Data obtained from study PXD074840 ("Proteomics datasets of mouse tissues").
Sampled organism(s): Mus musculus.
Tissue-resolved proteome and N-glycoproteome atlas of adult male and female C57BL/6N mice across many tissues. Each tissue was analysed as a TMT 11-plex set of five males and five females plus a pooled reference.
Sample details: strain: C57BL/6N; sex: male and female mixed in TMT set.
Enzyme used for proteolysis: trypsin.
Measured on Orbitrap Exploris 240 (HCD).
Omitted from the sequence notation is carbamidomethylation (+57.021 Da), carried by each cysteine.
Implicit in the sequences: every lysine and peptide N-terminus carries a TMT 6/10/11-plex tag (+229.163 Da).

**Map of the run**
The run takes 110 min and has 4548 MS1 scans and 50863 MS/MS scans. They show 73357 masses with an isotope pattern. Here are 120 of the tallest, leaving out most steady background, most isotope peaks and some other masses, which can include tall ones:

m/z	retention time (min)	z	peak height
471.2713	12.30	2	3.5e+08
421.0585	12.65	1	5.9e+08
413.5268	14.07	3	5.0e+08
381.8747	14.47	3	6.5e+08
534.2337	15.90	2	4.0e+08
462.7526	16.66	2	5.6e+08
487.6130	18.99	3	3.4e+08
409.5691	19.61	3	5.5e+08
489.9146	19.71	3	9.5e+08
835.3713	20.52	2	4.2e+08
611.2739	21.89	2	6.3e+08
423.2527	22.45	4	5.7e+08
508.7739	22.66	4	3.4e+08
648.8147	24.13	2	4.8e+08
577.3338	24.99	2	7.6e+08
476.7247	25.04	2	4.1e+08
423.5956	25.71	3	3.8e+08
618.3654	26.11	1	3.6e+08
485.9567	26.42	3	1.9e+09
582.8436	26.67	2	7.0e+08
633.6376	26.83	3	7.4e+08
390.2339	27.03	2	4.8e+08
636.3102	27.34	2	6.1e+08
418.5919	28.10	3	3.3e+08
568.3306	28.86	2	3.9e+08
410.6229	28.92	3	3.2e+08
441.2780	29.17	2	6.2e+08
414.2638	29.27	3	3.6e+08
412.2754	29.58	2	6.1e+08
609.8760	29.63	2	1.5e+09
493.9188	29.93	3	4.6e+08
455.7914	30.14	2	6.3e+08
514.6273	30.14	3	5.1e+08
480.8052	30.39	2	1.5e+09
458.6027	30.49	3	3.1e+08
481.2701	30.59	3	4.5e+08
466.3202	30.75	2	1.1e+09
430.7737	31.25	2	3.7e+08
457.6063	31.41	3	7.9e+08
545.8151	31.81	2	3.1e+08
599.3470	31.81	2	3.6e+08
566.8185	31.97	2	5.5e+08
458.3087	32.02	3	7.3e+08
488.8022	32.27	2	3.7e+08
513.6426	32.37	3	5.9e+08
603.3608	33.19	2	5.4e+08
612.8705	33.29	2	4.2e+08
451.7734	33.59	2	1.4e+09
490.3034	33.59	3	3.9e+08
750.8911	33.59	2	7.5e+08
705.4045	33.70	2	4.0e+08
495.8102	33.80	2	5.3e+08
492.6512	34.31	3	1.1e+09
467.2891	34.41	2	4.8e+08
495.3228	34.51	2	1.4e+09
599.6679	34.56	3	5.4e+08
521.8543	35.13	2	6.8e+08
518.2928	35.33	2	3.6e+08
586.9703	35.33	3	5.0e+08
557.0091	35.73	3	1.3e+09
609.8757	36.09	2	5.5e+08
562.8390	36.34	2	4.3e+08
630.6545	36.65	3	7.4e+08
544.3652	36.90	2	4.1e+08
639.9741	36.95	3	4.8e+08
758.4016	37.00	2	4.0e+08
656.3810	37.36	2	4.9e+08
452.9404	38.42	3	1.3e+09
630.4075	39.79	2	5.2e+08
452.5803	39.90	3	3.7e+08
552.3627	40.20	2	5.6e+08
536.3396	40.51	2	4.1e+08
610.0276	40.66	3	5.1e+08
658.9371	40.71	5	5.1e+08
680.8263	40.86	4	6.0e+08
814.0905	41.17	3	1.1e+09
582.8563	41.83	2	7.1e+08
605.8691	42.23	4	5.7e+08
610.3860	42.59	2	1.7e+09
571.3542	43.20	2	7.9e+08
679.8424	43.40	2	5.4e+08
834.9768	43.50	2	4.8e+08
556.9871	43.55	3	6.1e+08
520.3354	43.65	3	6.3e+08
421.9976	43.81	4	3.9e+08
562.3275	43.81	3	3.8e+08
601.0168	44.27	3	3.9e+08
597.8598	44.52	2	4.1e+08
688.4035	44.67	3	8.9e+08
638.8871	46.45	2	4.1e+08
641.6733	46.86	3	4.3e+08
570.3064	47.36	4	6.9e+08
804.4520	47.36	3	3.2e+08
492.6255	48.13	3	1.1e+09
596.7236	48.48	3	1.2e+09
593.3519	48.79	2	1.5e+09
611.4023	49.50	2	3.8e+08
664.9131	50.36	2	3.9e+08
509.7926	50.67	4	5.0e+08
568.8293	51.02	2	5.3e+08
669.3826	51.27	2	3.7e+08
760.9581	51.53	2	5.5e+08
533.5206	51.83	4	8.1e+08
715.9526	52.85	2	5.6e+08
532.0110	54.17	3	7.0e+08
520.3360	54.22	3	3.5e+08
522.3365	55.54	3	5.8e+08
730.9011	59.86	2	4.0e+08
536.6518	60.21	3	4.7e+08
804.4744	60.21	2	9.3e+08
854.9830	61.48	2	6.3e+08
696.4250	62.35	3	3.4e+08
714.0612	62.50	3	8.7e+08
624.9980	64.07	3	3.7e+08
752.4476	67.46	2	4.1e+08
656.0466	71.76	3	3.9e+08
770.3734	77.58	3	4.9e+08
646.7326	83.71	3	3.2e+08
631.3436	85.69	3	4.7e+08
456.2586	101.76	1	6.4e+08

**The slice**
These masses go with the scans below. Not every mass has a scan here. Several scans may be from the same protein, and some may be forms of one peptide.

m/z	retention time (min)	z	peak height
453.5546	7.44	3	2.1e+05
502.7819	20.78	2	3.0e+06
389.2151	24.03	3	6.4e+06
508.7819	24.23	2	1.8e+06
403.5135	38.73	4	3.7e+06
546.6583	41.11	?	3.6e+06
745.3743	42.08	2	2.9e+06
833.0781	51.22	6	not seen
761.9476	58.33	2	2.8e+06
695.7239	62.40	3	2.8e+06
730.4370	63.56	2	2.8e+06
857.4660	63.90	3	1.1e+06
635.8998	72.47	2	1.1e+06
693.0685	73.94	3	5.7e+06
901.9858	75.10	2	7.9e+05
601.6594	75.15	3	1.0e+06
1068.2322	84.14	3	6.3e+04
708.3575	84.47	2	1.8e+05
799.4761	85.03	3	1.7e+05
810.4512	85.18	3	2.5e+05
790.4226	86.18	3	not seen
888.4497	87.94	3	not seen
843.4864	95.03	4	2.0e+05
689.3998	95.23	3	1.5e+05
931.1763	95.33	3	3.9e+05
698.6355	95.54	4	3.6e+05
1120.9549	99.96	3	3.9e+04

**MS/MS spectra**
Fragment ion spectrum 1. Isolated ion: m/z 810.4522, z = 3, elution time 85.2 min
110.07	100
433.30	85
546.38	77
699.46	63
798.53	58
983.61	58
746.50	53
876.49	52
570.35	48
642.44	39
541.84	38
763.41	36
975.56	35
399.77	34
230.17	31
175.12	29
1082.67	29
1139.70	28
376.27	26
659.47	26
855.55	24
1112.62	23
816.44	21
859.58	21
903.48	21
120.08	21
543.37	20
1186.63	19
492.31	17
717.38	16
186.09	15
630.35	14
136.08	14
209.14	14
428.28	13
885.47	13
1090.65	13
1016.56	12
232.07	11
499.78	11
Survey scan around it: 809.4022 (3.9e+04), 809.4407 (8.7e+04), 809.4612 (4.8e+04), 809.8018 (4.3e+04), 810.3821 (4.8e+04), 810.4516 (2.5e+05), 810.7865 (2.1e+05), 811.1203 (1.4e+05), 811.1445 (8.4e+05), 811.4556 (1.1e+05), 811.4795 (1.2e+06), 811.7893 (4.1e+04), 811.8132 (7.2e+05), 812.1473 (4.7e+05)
Best match: VWDSVSLSTLHVLGLGVFDR (99%)
Identified fragments: 175.12 -> y_1, 763.41 -> y_7, 876.49 -> y_8, 975.56 -> y_9, 1112.62 -> y_10, 630.35 -> b_3, 717.38 -> b_4, 816.44 -> b_5, 903.48 -> b_6, 1016.56 -> b_7, 885.47 -> b_6-H2O, 1186.63 -> b_9-H2O, 110.07 -> imm(H), 120.08 -> imm(F), 230.17 -> intact tag
Probable second peptide in the scan: ITVVGVGQVGMACAISILGK (3+), giving 376.27 -> y_1, 433.30 -> y_2, 543.37 -> b_3, 546.38 -> y_3, 642.44 -> b_4, 659.47 -> y_4, 699.46 -> b_5, 746.50 -> y_5, 798.53 -> b_6, 855.55 -> b_7, 859.58 -> y_6, 983.61 -> b_8, 1082.67 -> b_9, 1090.65 -> y_8, 1139.70 -> b_10

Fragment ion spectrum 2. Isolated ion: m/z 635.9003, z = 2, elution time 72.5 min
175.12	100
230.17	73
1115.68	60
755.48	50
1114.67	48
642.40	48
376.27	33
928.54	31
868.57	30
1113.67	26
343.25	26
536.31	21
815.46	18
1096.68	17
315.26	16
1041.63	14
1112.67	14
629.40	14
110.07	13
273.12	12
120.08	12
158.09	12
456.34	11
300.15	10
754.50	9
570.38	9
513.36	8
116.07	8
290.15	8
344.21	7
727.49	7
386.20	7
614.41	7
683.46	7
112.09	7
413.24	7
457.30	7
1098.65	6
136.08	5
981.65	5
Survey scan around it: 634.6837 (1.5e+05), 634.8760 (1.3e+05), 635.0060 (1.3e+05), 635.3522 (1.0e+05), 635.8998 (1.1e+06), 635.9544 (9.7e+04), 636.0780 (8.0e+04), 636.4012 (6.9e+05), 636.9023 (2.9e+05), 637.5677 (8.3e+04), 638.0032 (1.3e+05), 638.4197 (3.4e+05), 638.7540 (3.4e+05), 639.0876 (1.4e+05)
Best match: LLGELLLDR (90%); or LLGELILDR (10%)
The I/L forms fit the peaks equally well.
Identified fragments for the leading candidate: 175.12 -> y_1, 290.15 -> y_2, 629.40 -> y_5, 815.46 -> y_7, 928.54 -> y_8, 343.25 -> b_1, 456.34 -> b_2, 513.36 -> b_3, 642.40 -> b_4, 755.48 -> b_5, 868.57 -> b_6, 981.65 -> b_7, 1096.68 -> b_8, 158.09 -> y_1-NH3, 273.12 -> y_2-NH3, 386.20 -> y_3-NH3, 315.26 -> a_1, 614.41 -> a_4, 727.49 -> a_5, 300.15 -> LGE internal, 413.24 -> LGEL internal, 112.09 -> imm(R-NH3), 230.17 -> intact tag

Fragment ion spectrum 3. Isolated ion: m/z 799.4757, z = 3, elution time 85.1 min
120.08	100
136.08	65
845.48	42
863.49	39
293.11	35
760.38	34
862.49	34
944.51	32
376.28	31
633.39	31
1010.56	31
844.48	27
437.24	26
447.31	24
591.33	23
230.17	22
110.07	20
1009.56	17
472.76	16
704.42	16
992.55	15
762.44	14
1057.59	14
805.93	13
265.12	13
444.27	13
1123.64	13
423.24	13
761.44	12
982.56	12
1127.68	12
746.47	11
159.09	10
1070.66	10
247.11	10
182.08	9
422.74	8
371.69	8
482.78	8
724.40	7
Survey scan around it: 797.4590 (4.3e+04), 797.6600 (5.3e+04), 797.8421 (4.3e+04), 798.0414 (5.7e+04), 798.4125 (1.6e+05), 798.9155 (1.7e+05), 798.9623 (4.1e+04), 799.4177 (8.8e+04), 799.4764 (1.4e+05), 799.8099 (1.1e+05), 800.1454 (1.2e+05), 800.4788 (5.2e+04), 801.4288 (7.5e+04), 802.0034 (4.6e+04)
Best match: MTPSNIAIVLGPNLLWAK (99%)
Identified fragments: 376.28 -> y_1, 447.31 -> y_2, 633.39 -> y_3, 746.47 -> y_4, 1070.66 -> y_7, 1127.68 -> y_8, 760.38 -> b_5, 944.51 -> b_7, 1057.59 -> b_8, 159.09 -> imm(W), 230.17 -> intact tag

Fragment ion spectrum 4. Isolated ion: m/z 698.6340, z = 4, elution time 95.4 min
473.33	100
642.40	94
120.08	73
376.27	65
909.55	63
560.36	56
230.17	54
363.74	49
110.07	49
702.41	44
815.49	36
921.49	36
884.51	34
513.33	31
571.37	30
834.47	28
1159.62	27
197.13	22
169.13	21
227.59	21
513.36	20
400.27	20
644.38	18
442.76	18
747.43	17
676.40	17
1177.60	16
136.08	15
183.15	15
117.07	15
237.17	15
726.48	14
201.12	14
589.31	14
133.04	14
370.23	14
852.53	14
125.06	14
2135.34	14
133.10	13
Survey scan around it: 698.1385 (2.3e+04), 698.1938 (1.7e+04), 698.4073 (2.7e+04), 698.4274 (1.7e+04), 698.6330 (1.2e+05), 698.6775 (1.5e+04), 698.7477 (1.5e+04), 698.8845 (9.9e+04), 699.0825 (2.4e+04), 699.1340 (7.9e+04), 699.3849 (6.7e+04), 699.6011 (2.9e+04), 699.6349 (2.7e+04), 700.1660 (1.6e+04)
Best match: GLLEPLGLACTFIDDISAYHK (99%)
Identified fragments: 376.27 -> y_1, 513.33 -> y_2, 676.40 -> y_3, 747.43 -> y_4, 834.47 -> y_5, 1177.60 -> y_8, 589.31 -> y_8++, 400.27 -> b_2, 513.36 -> b_3, 642.40 -> b_4, 852.53 -> b_6, 909.55 -> b_7, 201.12 -> IS internal, 110.07 -> imm(H), 120.08 -> imm(F), 133.04 -> imm(C(cam)), 136.08 -> imm(Y), 230.17 -> intact tag

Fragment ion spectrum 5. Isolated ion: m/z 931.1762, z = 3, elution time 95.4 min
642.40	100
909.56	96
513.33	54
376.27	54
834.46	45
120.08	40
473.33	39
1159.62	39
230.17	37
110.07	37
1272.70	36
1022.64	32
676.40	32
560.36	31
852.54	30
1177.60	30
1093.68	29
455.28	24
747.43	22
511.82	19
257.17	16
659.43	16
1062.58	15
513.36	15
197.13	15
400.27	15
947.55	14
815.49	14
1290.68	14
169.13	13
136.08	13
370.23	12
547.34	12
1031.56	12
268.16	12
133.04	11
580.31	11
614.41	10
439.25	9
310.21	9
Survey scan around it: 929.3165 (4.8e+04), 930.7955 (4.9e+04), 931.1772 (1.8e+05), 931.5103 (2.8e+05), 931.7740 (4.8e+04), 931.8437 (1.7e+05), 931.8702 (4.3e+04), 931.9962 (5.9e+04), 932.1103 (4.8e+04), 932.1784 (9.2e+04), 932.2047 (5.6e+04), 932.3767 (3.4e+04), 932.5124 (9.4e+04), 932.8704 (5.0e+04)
The same neutral mass as scan 4, in a different charge state and at about the same time. The peaks in common include scan 4's b_6, b_7, y_1, y_2, y_3, y_4, y_5 and y_8.
Best match: GLLEPLGLACTFIDDISAYHK (99%)
Identified fragments: 376.27 -> y_1, 513.33 -> y_2, 257.17 -> y_2++, 676.40 -> y_3, 747.43 -> y_4, 834.46 -> y_5, 947.55 -> y_6, 1062.58 -> y_7, 1177.60 -> y_8, 1290.68 -> y_9, 400.27 -> b_2, 513.36 -> b_3, 642.40 -> b_4, 852.54 -> b_6, 909.56 -> b_7, 1022.64 -> b_8, 1093.68 -> b_9, 614.41 -> a_4, 268.16 -> PLG internal, 110.07 -> imm(H), 120.08 -> imm(F), 133.04 -> imm(C(cam)), 136.08 -> imm(Y), 230.17 -> intact tag

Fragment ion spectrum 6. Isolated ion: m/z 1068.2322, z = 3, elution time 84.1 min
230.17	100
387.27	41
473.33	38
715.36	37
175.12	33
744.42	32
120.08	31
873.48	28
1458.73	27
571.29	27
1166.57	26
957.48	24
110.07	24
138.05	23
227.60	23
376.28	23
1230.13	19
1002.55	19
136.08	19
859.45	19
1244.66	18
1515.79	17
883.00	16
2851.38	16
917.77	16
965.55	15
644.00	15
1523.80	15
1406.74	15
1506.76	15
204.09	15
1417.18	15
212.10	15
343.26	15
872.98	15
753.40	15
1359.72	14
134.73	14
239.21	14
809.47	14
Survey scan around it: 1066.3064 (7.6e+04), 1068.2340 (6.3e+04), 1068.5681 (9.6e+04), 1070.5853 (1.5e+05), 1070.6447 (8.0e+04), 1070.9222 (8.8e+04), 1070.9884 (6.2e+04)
Best match: QQNDELTTLADEAQSLKDEIDVLR (90%)
Identified fragments: 175.12 -> y_1, 387.27 -> y_3, 744.42 -> y_6, 859.45 -> y_7, 872.98 -> y_13++, 1244.66 -> y_20++, 715.36 -> b_4, 957.48 -> b_6, 1458.73 -> b_11, 1230.13 -> b_18++, 230.17 -> intact tag, 873.48 -> y_13++ iso1

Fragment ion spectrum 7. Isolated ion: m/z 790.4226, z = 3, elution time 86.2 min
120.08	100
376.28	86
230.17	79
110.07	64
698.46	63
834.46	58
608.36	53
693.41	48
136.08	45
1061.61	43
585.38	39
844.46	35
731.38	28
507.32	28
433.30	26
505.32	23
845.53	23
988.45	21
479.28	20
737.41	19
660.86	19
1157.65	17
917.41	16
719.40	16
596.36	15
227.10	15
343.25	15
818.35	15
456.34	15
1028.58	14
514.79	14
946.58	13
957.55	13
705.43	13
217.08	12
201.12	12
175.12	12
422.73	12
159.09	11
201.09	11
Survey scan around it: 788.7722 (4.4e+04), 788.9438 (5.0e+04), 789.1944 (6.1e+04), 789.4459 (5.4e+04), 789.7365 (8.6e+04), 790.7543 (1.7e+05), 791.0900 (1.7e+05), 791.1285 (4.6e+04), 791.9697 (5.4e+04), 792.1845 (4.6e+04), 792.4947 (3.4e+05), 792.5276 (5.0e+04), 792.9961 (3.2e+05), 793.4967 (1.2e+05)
Best match: LLELFTDLSCNPETMK (99%)
Identified fragments: 376.28 -> y_1, 507.32 -> y_2, 608.36 -> y_3, 737.41 -> y_4, 834.46 -> y_5, 343.25 -> b_1, 456.34 -> b_2, 585.38 -> b_3, 698.46 -> b_4, 845.53 -> b_5, 946.58 -> b_6, 1061.61 -> b_7, 719.40 -> y_4-H2O, 201.12 -> LS internal, 217.08 -> TD internal, 227.10 -> PE internal, 120.08 -> imm(F), 230.17 -> intact tag

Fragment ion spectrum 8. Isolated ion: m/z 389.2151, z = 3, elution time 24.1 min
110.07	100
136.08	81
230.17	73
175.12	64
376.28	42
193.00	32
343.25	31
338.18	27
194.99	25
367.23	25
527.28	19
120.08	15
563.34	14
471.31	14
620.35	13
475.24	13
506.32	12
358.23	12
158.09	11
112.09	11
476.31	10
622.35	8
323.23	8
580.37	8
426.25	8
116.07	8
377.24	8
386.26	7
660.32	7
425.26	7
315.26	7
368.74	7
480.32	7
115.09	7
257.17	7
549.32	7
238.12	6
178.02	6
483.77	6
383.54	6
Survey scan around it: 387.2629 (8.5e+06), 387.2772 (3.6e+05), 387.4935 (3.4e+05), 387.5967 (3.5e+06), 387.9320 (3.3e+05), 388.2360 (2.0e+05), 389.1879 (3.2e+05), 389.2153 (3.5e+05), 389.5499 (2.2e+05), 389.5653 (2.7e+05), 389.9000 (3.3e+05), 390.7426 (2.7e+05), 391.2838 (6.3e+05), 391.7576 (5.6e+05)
Best match: LYGQHYR (99%)
Identified fragments: 175.12 -> y_1, 338.18 -> y_2, 475.24 -> y_3, 238.12 -> y_3++, 660.32 -> y_5, 343.25 -> b_1, 506.32 -> b_2, 563.34 -> b_3, 158.09 -> y_1-NH3, 315.26 -> a_1, 383.54 -> prec-NH3+++, 110.07 -> imm(H), 112.09 -> imm(R-NH3), 136.08 -> imm(Y), 230.17 -> intact tag

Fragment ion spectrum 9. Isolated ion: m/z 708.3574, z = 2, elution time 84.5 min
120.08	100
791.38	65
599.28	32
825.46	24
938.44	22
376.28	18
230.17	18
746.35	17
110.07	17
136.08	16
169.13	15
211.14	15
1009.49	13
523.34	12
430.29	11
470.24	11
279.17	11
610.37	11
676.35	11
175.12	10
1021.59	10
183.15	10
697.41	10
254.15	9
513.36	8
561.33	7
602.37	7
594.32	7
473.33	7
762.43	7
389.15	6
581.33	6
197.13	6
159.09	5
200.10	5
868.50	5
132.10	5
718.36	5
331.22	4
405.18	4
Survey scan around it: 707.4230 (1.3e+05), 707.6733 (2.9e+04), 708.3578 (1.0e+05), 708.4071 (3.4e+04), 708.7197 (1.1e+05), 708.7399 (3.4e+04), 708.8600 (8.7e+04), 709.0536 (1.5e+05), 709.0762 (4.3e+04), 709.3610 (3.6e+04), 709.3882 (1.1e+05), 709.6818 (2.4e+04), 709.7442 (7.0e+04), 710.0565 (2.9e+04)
Best match: no reliable match

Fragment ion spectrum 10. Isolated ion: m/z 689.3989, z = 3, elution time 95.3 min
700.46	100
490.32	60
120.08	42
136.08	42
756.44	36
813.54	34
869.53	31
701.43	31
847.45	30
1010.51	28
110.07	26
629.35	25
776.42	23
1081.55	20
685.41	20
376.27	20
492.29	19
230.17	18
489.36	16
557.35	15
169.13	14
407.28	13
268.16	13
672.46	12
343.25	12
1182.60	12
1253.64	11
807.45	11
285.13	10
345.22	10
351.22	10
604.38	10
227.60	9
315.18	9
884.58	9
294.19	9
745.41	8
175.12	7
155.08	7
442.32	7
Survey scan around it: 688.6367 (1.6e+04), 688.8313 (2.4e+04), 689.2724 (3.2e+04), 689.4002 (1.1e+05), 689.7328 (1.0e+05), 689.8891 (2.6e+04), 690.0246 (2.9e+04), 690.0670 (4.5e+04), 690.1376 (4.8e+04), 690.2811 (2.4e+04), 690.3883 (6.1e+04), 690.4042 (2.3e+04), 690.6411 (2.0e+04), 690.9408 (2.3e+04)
Best match: LFPLLATAYAFHFLGR (99%)
Identified fragments: 175.12 -> y_1, 345.22 -> y_3, 492.29 -> y_4, 629.35 -> y_5, 315.18 -> y_5++, 776.42 -> y_6, 847.45 -> y_7, 1010.51 -> y_8, 1081.55 -> y_9, 1182.60 -> y_10, 1253.64 -> y_11, 343.25 -> b_1, 490.32 -> b_2, 700.46 -> b_4, 813.54 -> b_5, 884.58 -> b_6, 672.46 -> a_4, 285.13 -> FH internal, 110.07 -> imm(H), 120.08 -> imm(F), 136.08 -> imm(Y), 230.17 -> intact tag

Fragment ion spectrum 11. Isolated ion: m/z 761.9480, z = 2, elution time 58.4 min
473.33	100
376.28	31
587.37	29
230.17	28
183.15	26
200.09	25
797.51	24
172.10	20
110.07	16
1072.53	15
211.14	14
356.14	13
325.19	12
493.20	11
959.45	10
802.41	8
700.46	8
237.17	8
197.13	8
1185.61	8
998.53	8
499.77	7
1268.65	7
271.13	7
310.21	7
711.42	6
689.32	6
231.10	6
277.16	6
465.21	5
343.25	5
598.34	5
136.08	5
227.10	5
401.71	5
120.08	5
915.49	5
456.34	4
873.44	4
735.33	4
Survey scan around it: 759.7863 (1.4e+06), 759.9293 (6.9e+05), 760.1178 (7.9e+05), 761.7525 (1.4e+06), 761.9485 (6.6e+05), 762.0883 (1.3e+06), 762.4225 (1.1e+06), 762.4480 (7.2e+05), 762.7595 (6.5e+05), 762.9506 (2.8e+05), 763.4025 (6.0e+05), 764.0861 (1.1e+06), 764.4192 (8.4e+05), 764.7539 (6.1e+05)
Best match: LLVSADDFGK (90%)
Identified fragments: 376.28 -> y_1, 343.25 -> b_1, 456.34 -> b_2, 120.08 -> imm(F), 230.17 -> intact tag

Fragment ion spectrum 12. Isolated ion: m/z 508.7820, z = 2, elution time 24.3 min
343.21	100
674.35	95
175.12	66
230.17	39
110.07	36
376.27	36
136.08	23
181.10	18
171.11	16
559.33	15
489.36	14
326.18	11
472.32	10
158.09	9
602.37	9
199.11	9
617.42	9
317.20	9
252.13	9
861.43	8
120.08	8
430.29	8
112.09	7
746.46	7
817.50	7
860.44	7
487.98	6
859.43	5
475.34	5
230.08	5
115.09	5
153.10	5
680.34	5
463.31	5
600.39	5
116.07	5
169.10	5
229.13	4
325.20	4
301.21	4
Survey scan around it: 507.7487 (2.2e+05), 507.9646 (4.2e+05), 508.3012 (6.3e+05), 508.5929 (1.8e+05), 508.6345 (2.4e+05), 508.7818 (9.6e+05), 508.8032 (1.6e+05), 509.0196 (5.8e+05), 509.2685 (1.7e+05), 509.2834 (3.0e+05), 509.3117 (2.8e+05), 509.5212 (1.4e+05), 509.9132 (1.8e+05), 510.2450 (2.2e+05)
Best match: SIEDPAR (45%)
Identified fragments: 175.12 -> y_1, 343.21 -> y_3, 317.20 -> b_1, 430.29 -> b_2, 559.33 -> b_3, 674.35 -> b_4, 158.09 -> y_1-NH3, 229.13 -> y_2-NH3, 325.20 -> y_3-H2O, 326.18 -> y_3-NH3, 169.10 -> PA internal, 112.09 -> imm(R-NH3), 230.17 -> intact tag

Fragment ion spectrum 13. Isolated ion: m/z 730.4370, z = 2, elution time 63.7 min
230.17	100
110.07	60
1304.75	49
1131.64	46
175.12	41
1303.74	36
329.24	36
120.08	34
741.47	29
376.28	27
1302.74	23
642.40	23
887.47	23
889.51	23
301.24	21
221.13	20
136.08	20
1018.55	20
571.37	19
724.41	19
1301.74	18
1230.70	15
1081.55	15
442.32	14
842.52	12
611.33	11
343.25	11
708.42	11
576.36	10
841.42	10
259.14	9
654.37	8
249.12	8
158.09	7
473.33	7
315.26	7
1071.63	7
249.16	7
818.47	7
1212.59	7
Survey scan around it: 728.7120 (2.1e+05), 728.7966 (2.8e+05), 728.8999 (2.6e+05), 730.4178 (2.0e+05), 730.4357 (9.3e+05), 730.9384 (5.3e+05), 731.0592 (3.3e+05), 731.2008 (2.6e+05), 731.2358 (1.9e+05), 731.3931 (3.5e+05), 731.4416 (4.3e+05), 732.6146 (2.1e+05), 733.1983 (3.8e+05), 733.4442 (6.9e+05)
Best match: VLEAVTQTLTR (99%)
Identified fragments: 175.12 -> y_1, 818.47 -> y_7, 889.51 -> y_8, 1018.55 -> y_9, 1131.64 -> y_10, 329.24 -> b_1, 442.32 -> b_2, 571.37 -> b_3, 642.40 -> b_4, 741.47 -> b_5, 842.52 -> b_6, 1071.63 -> b_8, 158.09 -> y_1-NH3, 259.14 -> y_2-NH3, 301.24 -> a_1, 230.17 -> intact tag

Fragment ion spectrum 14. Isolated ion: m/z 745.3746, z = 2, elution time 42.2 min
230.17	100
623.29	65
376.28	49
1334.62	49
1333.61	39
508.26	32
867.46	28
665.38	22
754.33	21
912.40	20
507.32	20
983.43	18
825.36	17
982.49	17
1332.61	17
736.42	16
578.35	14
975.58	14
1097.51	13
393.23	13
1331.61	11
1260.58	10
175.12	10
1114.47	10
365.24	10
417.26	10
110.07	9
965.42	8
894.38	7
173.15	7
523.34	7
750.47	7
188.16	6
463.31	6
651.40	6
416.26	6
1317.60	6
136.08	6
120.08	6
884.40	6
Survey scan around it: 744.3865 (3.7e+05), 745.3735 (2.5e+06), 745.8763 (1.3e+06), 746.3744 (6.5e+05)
Best match: YDDMASAMK (99%)
Identified fragments: 376.28 -> y_1, 507.32 -> y_2, 578.35 -> y_3, 665.38 -> y_4, 736.42 -> y_5, 867.46 -> y_6, 982.49 -> y_7, 1097.51 -> y_8, 393.23 -> b_1, 508.26 -> b_2, 623.29 -> b_3, 754.33 -> b_4, 825.36 -> b_5, 912.40 -> b_6, 983.43 -> b_7, 1114.47 -> b_8, 894.38 -> b_6-H2O, 965.42 -> b_7-H2O, 365.24 -> a_1, 884.40 -> a_6, 136.08 -> imm(Y), 230.17 -> intact tag

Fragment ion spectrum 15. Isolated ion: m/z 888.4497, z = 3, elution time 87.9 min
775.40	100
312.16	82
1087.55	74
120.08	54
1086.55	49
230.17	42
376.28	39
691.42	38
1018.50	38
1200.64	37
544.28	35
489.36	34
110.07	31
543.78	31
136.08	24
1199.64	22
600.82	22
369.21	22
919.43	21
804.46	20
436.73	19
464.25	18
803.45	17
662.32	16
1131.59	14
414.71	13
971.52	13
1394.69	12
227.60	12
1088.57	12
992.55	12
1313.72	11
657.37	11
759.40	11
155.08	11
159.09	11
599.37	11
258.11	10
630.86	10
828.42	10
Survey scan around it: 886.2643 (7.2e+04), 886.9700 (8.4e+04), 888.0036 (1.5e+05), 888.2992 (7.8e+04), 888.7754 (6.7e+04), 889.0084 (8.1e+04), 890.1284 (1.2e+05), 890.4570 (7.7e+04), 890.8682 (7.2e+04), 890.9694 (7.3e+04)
Best match: LQQCCVLFDFMDSVSDLK (99%)
Identified fragments: 376.28 -> y_1, 489.36 -> y_2, 691.42 -> y_4, 992.55 -> y_7, 599.37 -> b_3, 759.40 -> b_4, 919.43 -> b_5, 1018.50 -> b_6, 1131.59 -> b_7, 120.08 -> imm(F), 230.17 -> intact tag

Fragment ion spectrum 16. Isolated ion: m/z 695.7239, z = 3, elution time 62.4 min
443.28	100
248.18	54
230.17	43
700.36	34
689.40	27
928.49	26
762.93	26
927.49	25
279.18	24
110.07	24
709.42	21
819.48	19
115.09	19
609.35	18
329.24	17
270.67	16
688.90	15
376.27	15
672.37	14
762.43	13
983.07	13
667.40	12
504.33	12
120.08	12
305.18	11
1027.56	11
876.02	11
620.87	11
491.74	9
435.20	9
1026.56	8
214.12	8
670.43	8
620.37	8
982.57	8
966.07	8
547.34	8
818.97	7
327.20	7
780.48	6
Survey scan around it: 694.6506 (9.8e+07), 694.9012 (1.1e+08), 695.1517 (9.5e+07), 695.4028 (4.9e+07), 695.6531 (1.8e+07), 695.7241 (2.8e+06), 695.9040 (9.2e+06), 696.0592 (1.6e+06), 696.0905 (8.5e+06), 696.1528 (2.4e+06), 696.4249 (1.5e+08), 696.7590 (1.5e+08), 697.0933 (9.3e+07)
Best match: no peptide assigned

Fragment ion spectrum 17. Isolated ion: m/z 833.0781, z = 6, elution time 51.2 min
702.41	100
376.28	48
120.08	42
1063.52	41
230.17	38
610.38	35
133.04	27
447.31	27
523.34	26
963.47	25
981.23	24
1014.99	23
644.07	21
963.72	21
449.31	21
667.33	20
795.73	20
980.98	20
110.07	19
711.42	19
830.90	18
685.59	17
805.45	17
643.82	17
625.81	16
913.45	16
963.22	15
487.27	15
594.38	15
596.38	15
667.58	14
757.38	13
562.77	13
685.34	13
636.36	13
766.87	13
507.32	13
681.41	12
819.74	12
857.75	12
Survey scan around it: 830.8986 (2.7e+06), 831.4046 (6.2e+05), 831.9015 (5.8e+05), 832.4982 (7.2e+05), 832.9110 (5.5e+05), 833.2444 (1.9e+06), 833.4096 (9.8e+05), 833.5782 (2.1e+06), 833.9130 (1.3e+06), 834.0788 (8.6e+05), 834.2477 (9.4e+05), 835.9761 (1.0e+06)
Best match: no peptide assigned

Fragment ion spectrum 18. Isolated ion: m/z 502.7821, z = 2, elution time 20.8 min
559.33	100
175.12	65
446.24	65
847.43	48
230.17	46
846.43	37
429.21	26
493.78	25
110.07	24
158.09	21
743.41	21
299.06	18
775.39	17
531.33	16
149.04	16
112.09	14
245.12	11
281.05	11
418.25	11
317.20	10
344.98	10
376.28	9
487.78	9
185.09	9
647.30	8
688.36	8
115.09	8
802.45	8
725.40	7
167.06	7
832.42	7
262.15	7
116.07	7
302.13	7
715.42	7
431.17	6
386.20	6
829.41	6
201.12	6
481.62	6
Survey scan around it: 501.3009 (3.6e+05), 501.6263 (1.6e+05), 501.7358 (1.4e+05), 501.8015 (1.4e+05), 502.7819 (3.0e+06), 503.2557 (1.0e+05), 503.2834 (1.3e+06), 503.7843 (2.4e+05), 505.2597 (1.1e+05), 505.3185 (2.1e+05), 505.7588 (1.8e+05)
Best match: SELPSSR (98%)
Identified fragments: 175.12 -> y_1, 262.15 -> y_2, 688.36 -> y_6, 317.20 -> b_1, 446.24 -> b_2, 559.33 -> b_3, 743.41 -> b_5, 158.09 -> y_1-NH3, 245.12 -> y_2-NH3, 429.21 -> y_4-NH3, 725.40 -> b_5-H2O, 418.25 -> a_2, 531.33 -> a_3, 715.42 -> a_5, 493.78 -> prec-H2O++, 185.09 -> PS internal, 112.09 -> imm(R-NH3), 230.17 -> intact tag

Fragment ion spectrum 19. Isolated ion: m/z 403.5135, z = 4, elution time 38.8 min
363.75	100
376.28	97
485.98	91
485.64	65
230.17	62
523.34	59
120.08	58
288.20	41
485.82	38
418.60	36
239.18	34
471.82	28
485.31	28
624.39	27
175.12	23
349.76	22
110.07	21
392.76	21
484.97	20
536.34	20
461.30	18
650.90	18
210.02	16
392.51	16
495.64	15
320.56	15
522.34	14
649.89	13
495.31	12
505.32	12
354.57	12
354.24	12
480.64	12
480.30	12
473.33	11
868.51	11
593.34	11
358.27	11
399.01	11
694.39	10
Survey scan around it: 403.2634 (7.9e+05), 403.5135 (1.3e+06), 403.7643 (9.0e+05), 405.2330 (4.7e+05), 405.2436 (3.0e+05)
Best match: RKPFTFK (99%)
Identified fragments: 376.28 -> y_1, 523.34 -> y_2, 624.39 -> y_3, 868.51 -> y_5, 363.75 -> b_2-NH3++, 485.82 -> b_4-NH3++, 536.34 -> b_5-NH3++, 358.27 -> a_1, 399.01 -> prec-H2O++++, 120.08 -> imm(F), 230.17 -> intact tag

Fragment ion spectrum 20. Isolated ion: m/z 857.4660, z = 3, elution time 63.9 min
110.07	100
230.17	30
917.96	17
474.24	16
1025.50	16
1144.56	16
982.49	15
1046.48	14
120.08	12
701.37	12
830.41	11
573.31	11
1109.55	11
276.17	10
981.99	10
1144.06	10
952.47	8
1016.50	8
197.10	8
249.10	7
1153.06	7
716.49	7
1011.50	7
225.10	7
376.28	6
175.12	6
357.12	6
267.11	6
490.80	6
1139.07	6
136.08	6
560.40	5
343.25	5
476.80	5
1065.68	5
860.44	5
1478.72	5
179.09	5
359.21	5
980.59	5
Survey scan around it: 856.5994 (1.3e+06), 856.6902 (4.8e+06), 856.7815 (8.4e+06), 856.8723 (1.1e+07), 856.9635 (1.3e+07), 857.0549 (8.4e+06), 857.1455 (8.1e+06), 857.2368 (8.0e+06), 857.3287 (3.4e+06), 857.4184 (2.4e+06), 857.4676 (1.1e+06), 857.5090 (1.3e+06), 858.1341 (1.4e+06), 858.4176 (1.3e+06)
Best match: GRPVPMLIPDELAPTYSLDTR (90%)
Identified fragments: 175.12 -> y_1, 276.17 -> y_2, 952.47 -> y_8, 917.96 -> y_16++, 980.59 -> b_7, 490.80 -> b_7++, 136.08 -> imm(Y), 230.17 -> intact tag

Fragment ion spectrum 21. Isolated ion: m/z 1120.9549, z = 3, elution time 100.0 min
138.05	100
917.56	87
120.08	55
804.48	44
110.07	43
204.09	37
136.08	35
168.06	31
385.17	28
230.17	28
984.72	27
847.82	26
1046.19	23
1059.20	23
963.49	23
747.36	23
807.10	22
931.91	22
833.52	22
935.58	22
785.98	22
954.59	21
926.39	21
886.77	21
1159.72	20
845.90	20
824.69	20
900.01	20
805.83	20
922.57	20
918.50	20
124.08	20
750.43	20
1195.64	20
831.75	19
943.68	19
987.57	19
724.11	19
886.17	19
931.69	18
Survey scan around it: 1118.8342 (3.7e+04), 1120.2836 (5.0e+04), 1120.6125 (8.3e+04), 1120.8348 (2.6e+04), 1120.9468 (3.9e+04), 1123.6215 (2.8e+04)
Best match: ANLYLLPTGEVVYFVASVAVLYSVEEQR as its M+2 isotope (60%); or SATLQQQISNDLGAATSARTELTELKR (10%)
Another sequence also explains some of the peaks.
Identified fragments for the leading candidate: 747.36 -> y_6, 804.48 -> b_5, 917.56 -> b_6, 385.17 -> PTGE internal, 120.08 -> imm(F), 136.08 -> imm(Y), 230.17 -> intact tag

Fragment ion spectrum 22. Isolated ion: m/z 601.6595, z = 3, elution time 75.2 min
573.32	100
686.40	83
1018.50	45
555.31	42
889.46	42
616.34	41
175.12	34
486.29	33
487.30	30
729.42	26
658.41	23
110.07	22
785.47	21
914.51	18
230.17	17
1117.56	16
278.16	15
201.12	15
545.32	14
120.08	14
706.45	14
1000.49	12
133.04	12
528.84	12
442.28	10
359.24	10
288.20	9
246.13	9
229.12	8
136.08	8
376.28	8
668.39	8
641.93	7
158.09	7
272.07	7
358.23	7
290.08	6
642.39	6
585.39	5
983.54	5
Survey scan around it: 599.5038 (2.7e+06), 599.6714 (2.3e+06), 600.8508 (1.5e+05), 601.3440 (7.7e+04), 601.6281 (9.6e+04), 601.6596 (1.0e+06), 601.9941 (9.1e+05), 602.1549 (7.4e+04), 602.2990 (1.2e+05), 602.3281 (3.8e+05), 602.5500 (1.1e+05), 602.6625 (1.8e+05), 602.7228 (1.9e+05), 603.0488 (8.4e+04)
Best match: AGQSLVECLEQALR (99%)
Identified fragments: 175.12 -> y_1, 288.20 -> y_2, 359.24 -> y_3, 487.30 -> y_4, 616.34 -> y_5, 729.42 -> y_6, 889.46 -> y_7, 1018.50 -> y_8, 1117.56 -> y_9, 358.23 -> b_2, 486.29 -> b_3, 573.32 -> b_4, 686.40 -> b_5, 785.47 -> b_6, 914.51 -> b_7, 158.09 -> y_1-NH3, 1000.49 -> y_8-H2O, 555.31 -> b_4-H2O, 668.39 -> b_5-H2O, 545.32 -> a_4, 658.41 -> a_5, 201.12 -> SL internal, 229.12 -> VE internal, 272.07 -> EC-H2O internal, 290.08 -> EC internal, 133.04 -> imm(C(cam)), 230.17 -> intact tag

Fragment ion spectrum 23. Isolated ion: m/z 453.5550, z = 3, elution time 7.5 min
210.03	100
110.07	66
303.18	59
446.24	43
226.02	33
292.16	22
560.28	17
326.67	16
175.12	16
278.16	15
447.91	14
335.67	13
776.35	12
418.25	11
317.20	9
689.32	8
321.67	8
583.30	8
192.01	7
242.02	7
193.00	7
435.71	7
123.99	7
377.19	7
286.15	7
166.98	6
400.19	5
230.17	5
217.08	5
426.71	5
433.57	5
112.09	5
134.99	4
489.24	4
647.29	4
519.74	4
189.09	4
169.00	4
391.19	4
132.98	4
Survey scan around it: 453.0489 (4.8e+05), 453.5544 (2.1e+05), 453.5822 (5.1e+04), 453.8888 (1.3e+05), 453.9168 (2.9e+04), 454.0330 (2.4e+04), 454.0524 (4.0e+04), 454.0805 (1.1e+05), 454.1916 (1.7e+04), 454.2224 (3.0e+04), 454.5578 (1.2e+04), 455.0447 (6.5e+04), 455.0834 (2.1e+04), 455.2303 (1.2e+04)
Best match: SEHSEAADQR (99%)
Identified fragments: 175.12 -> y_1, 303.18 -> y_2, 489.24 -> y_4, 560.28 -> y_5, 689.32 -> y_6, 776.35 -> y_7, 317.20 -> b_1, 446.24 -> b_2, 583.30 -> b_3, 292.16 -> b_3++, 335.67 -> b_4++, 400.19 -> b_5++, 435.71 -> b_6++, 286.15 -> y_2-NH3, 326.67 -> b_4-H2O++, 391.19 -> b_5-H2O++, 426.71 -> b_6-H2O++, 519.74 -> b_8-H2O++, 418.25 -> a_2, 189.09 -> SE-CO internal, 217.08 -> SE internal, 110.07 -> imm(H), 112.09 -> imm(R-NH3), 230.17 -> intact tag

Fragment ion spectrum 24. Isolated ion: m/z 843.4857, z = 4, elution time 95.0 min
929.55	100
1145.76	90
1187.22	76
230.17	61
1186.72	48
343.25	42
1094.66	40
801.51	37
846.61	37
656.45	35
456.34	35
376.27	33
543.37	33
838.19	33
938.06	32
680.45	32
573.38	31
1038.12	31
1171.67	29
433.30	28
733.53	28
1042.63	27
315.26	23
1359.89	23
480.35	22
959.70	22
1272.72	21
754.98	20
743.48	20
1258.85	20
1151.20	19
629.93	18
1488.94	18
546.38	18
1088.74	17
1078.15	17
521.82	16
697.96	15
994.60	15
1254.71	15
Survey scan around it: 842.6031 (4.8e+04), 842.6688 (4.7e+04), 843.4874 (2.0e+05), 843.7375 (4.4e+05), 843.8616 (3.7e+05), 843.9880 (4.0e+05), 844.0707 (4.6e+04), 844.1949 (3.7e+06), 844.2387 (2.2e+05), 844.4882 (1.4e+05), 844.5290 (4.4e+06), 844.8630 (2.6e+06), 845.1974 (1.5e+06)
Best match: KLPLTALAQNMQEASAQLEESLLGK (60%)
Identified fragments: 376.27 -> y_1, 433.30 -> y_2, 546.38 -> y_3, 697.96 -> b_9++, 754.98 -> b_10++, 230.17 -> intact tag
Probable second peptide in the scan: ILSISADIETIGEILKK (3+), giving 456.34 -> b_2, 543.37 -> b_3, 656.45 -> b_4, 733.53 -> y_2, 743.48 -> b_5, 846.61 -> y_3, 929.55 -> b_7, 959.70 -> y_4, 1042.63 -> b_8, 1088.74 -> y_5, 1145.76 -> y_6, 1171.67 -> b_9, 1258.85 -> y_7, 1272.72 -> b_10, 1359.89 -> y_8, 1488.94 -> y_9

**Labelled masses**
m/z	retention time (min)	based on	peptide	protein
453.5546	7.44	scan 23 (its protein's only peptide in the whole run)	SEHSEAADQR	Neb (rests on one peptide)
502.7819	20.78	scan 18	SELPSSR	Eml2
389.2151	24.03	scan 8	LYGQHYR	Entpd2
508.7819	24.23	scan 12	SIEDPAR (only a guess)	Eml2, if the peptide is right
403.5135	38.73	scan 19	RKPFTFK	Padi2 (or a close relative)
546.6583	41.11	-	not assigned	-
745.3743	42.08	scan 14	YDDMASAMK	Ywhah
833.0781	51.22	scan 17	not assigned	-
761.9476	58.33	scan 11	LLVSADDFGK	Eml2
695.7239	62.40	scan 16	not assigned	-
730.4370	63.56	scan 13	VLEAVTQTLTR	Entpd2
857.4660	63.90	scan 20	GRPVPMLIPDELAPTYSLDTR	Eml2
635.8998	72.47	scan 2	LLGELLLDR	Cab39 (or a close relative)
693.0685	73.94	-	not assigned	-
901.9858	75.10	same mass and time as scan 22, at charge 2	AGQSLVECLEQALR	Entpd2
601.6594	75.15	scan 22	AGQSLVECLEQALR	Entpd2
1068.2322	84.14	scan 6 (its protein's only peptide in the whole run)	QQNDELTTLADEAQSLKDEIDVLR	Hook3 (rests on one peptide)
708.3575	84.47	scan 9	not assigned	-
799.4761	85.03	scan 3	MTPSNIAIVLGPNLLWAK	Arhgap17
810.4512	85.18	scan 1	VWDSVSLSTLHVLGLGVFDR	Eml2
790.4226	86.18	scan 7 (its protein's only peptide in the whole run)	LLELFTDLSCNPETMK	Brox (rests on one peptide)
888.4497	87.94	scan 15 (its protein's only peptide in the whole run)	LQQCCVLFDFMDSVSDLK	Ppp2r5a (rests on one peptide)
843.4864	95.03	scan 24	KLPLTALAQNMQEASAQLEESLLGK (uncertain)	Arhgap17, if the peptide is right
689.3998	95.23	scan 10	LFPLLATAYAFHFLGR	Acox1
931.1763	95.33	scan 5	GLLEPLGLACTFIDDISAYHK	Padi2
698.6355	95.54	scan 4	GLLEPLGLACTFIDDISAYHK	Padi2
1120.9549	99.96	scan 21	ANLYLLPTGEVVYFVASVAVLYSVEEQR as its M+2 isotope (uncertain)	Eml2, if the peptide is right

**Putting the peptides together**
- Scans 1, 11, 18 and 20: 4 peptides of Echinoderm microtubule-associated protein-like 2 (Eml2, Q7TNG5). These scans cover residues 27-54, 141-160 and 587-596 of its 649 residues. Scans 12 and 21 may belong here too.
- Scans 4, 5 and 19: 2 peptides of Protein-arginine deiminase type-2 (Padi2, Q08642). These scans cover residues 628-648 and 661-667 of its 673 residues. 1 of the peptides could also come from a close relative.
- Scans 8, 13 and 22: 3 peptides of Ectonucleoside triphosphate diphosphohydrolase 2 (Entpd2, O55026). These scans cover residues 92-105, 139-149 and 228-234 of its 495 residues.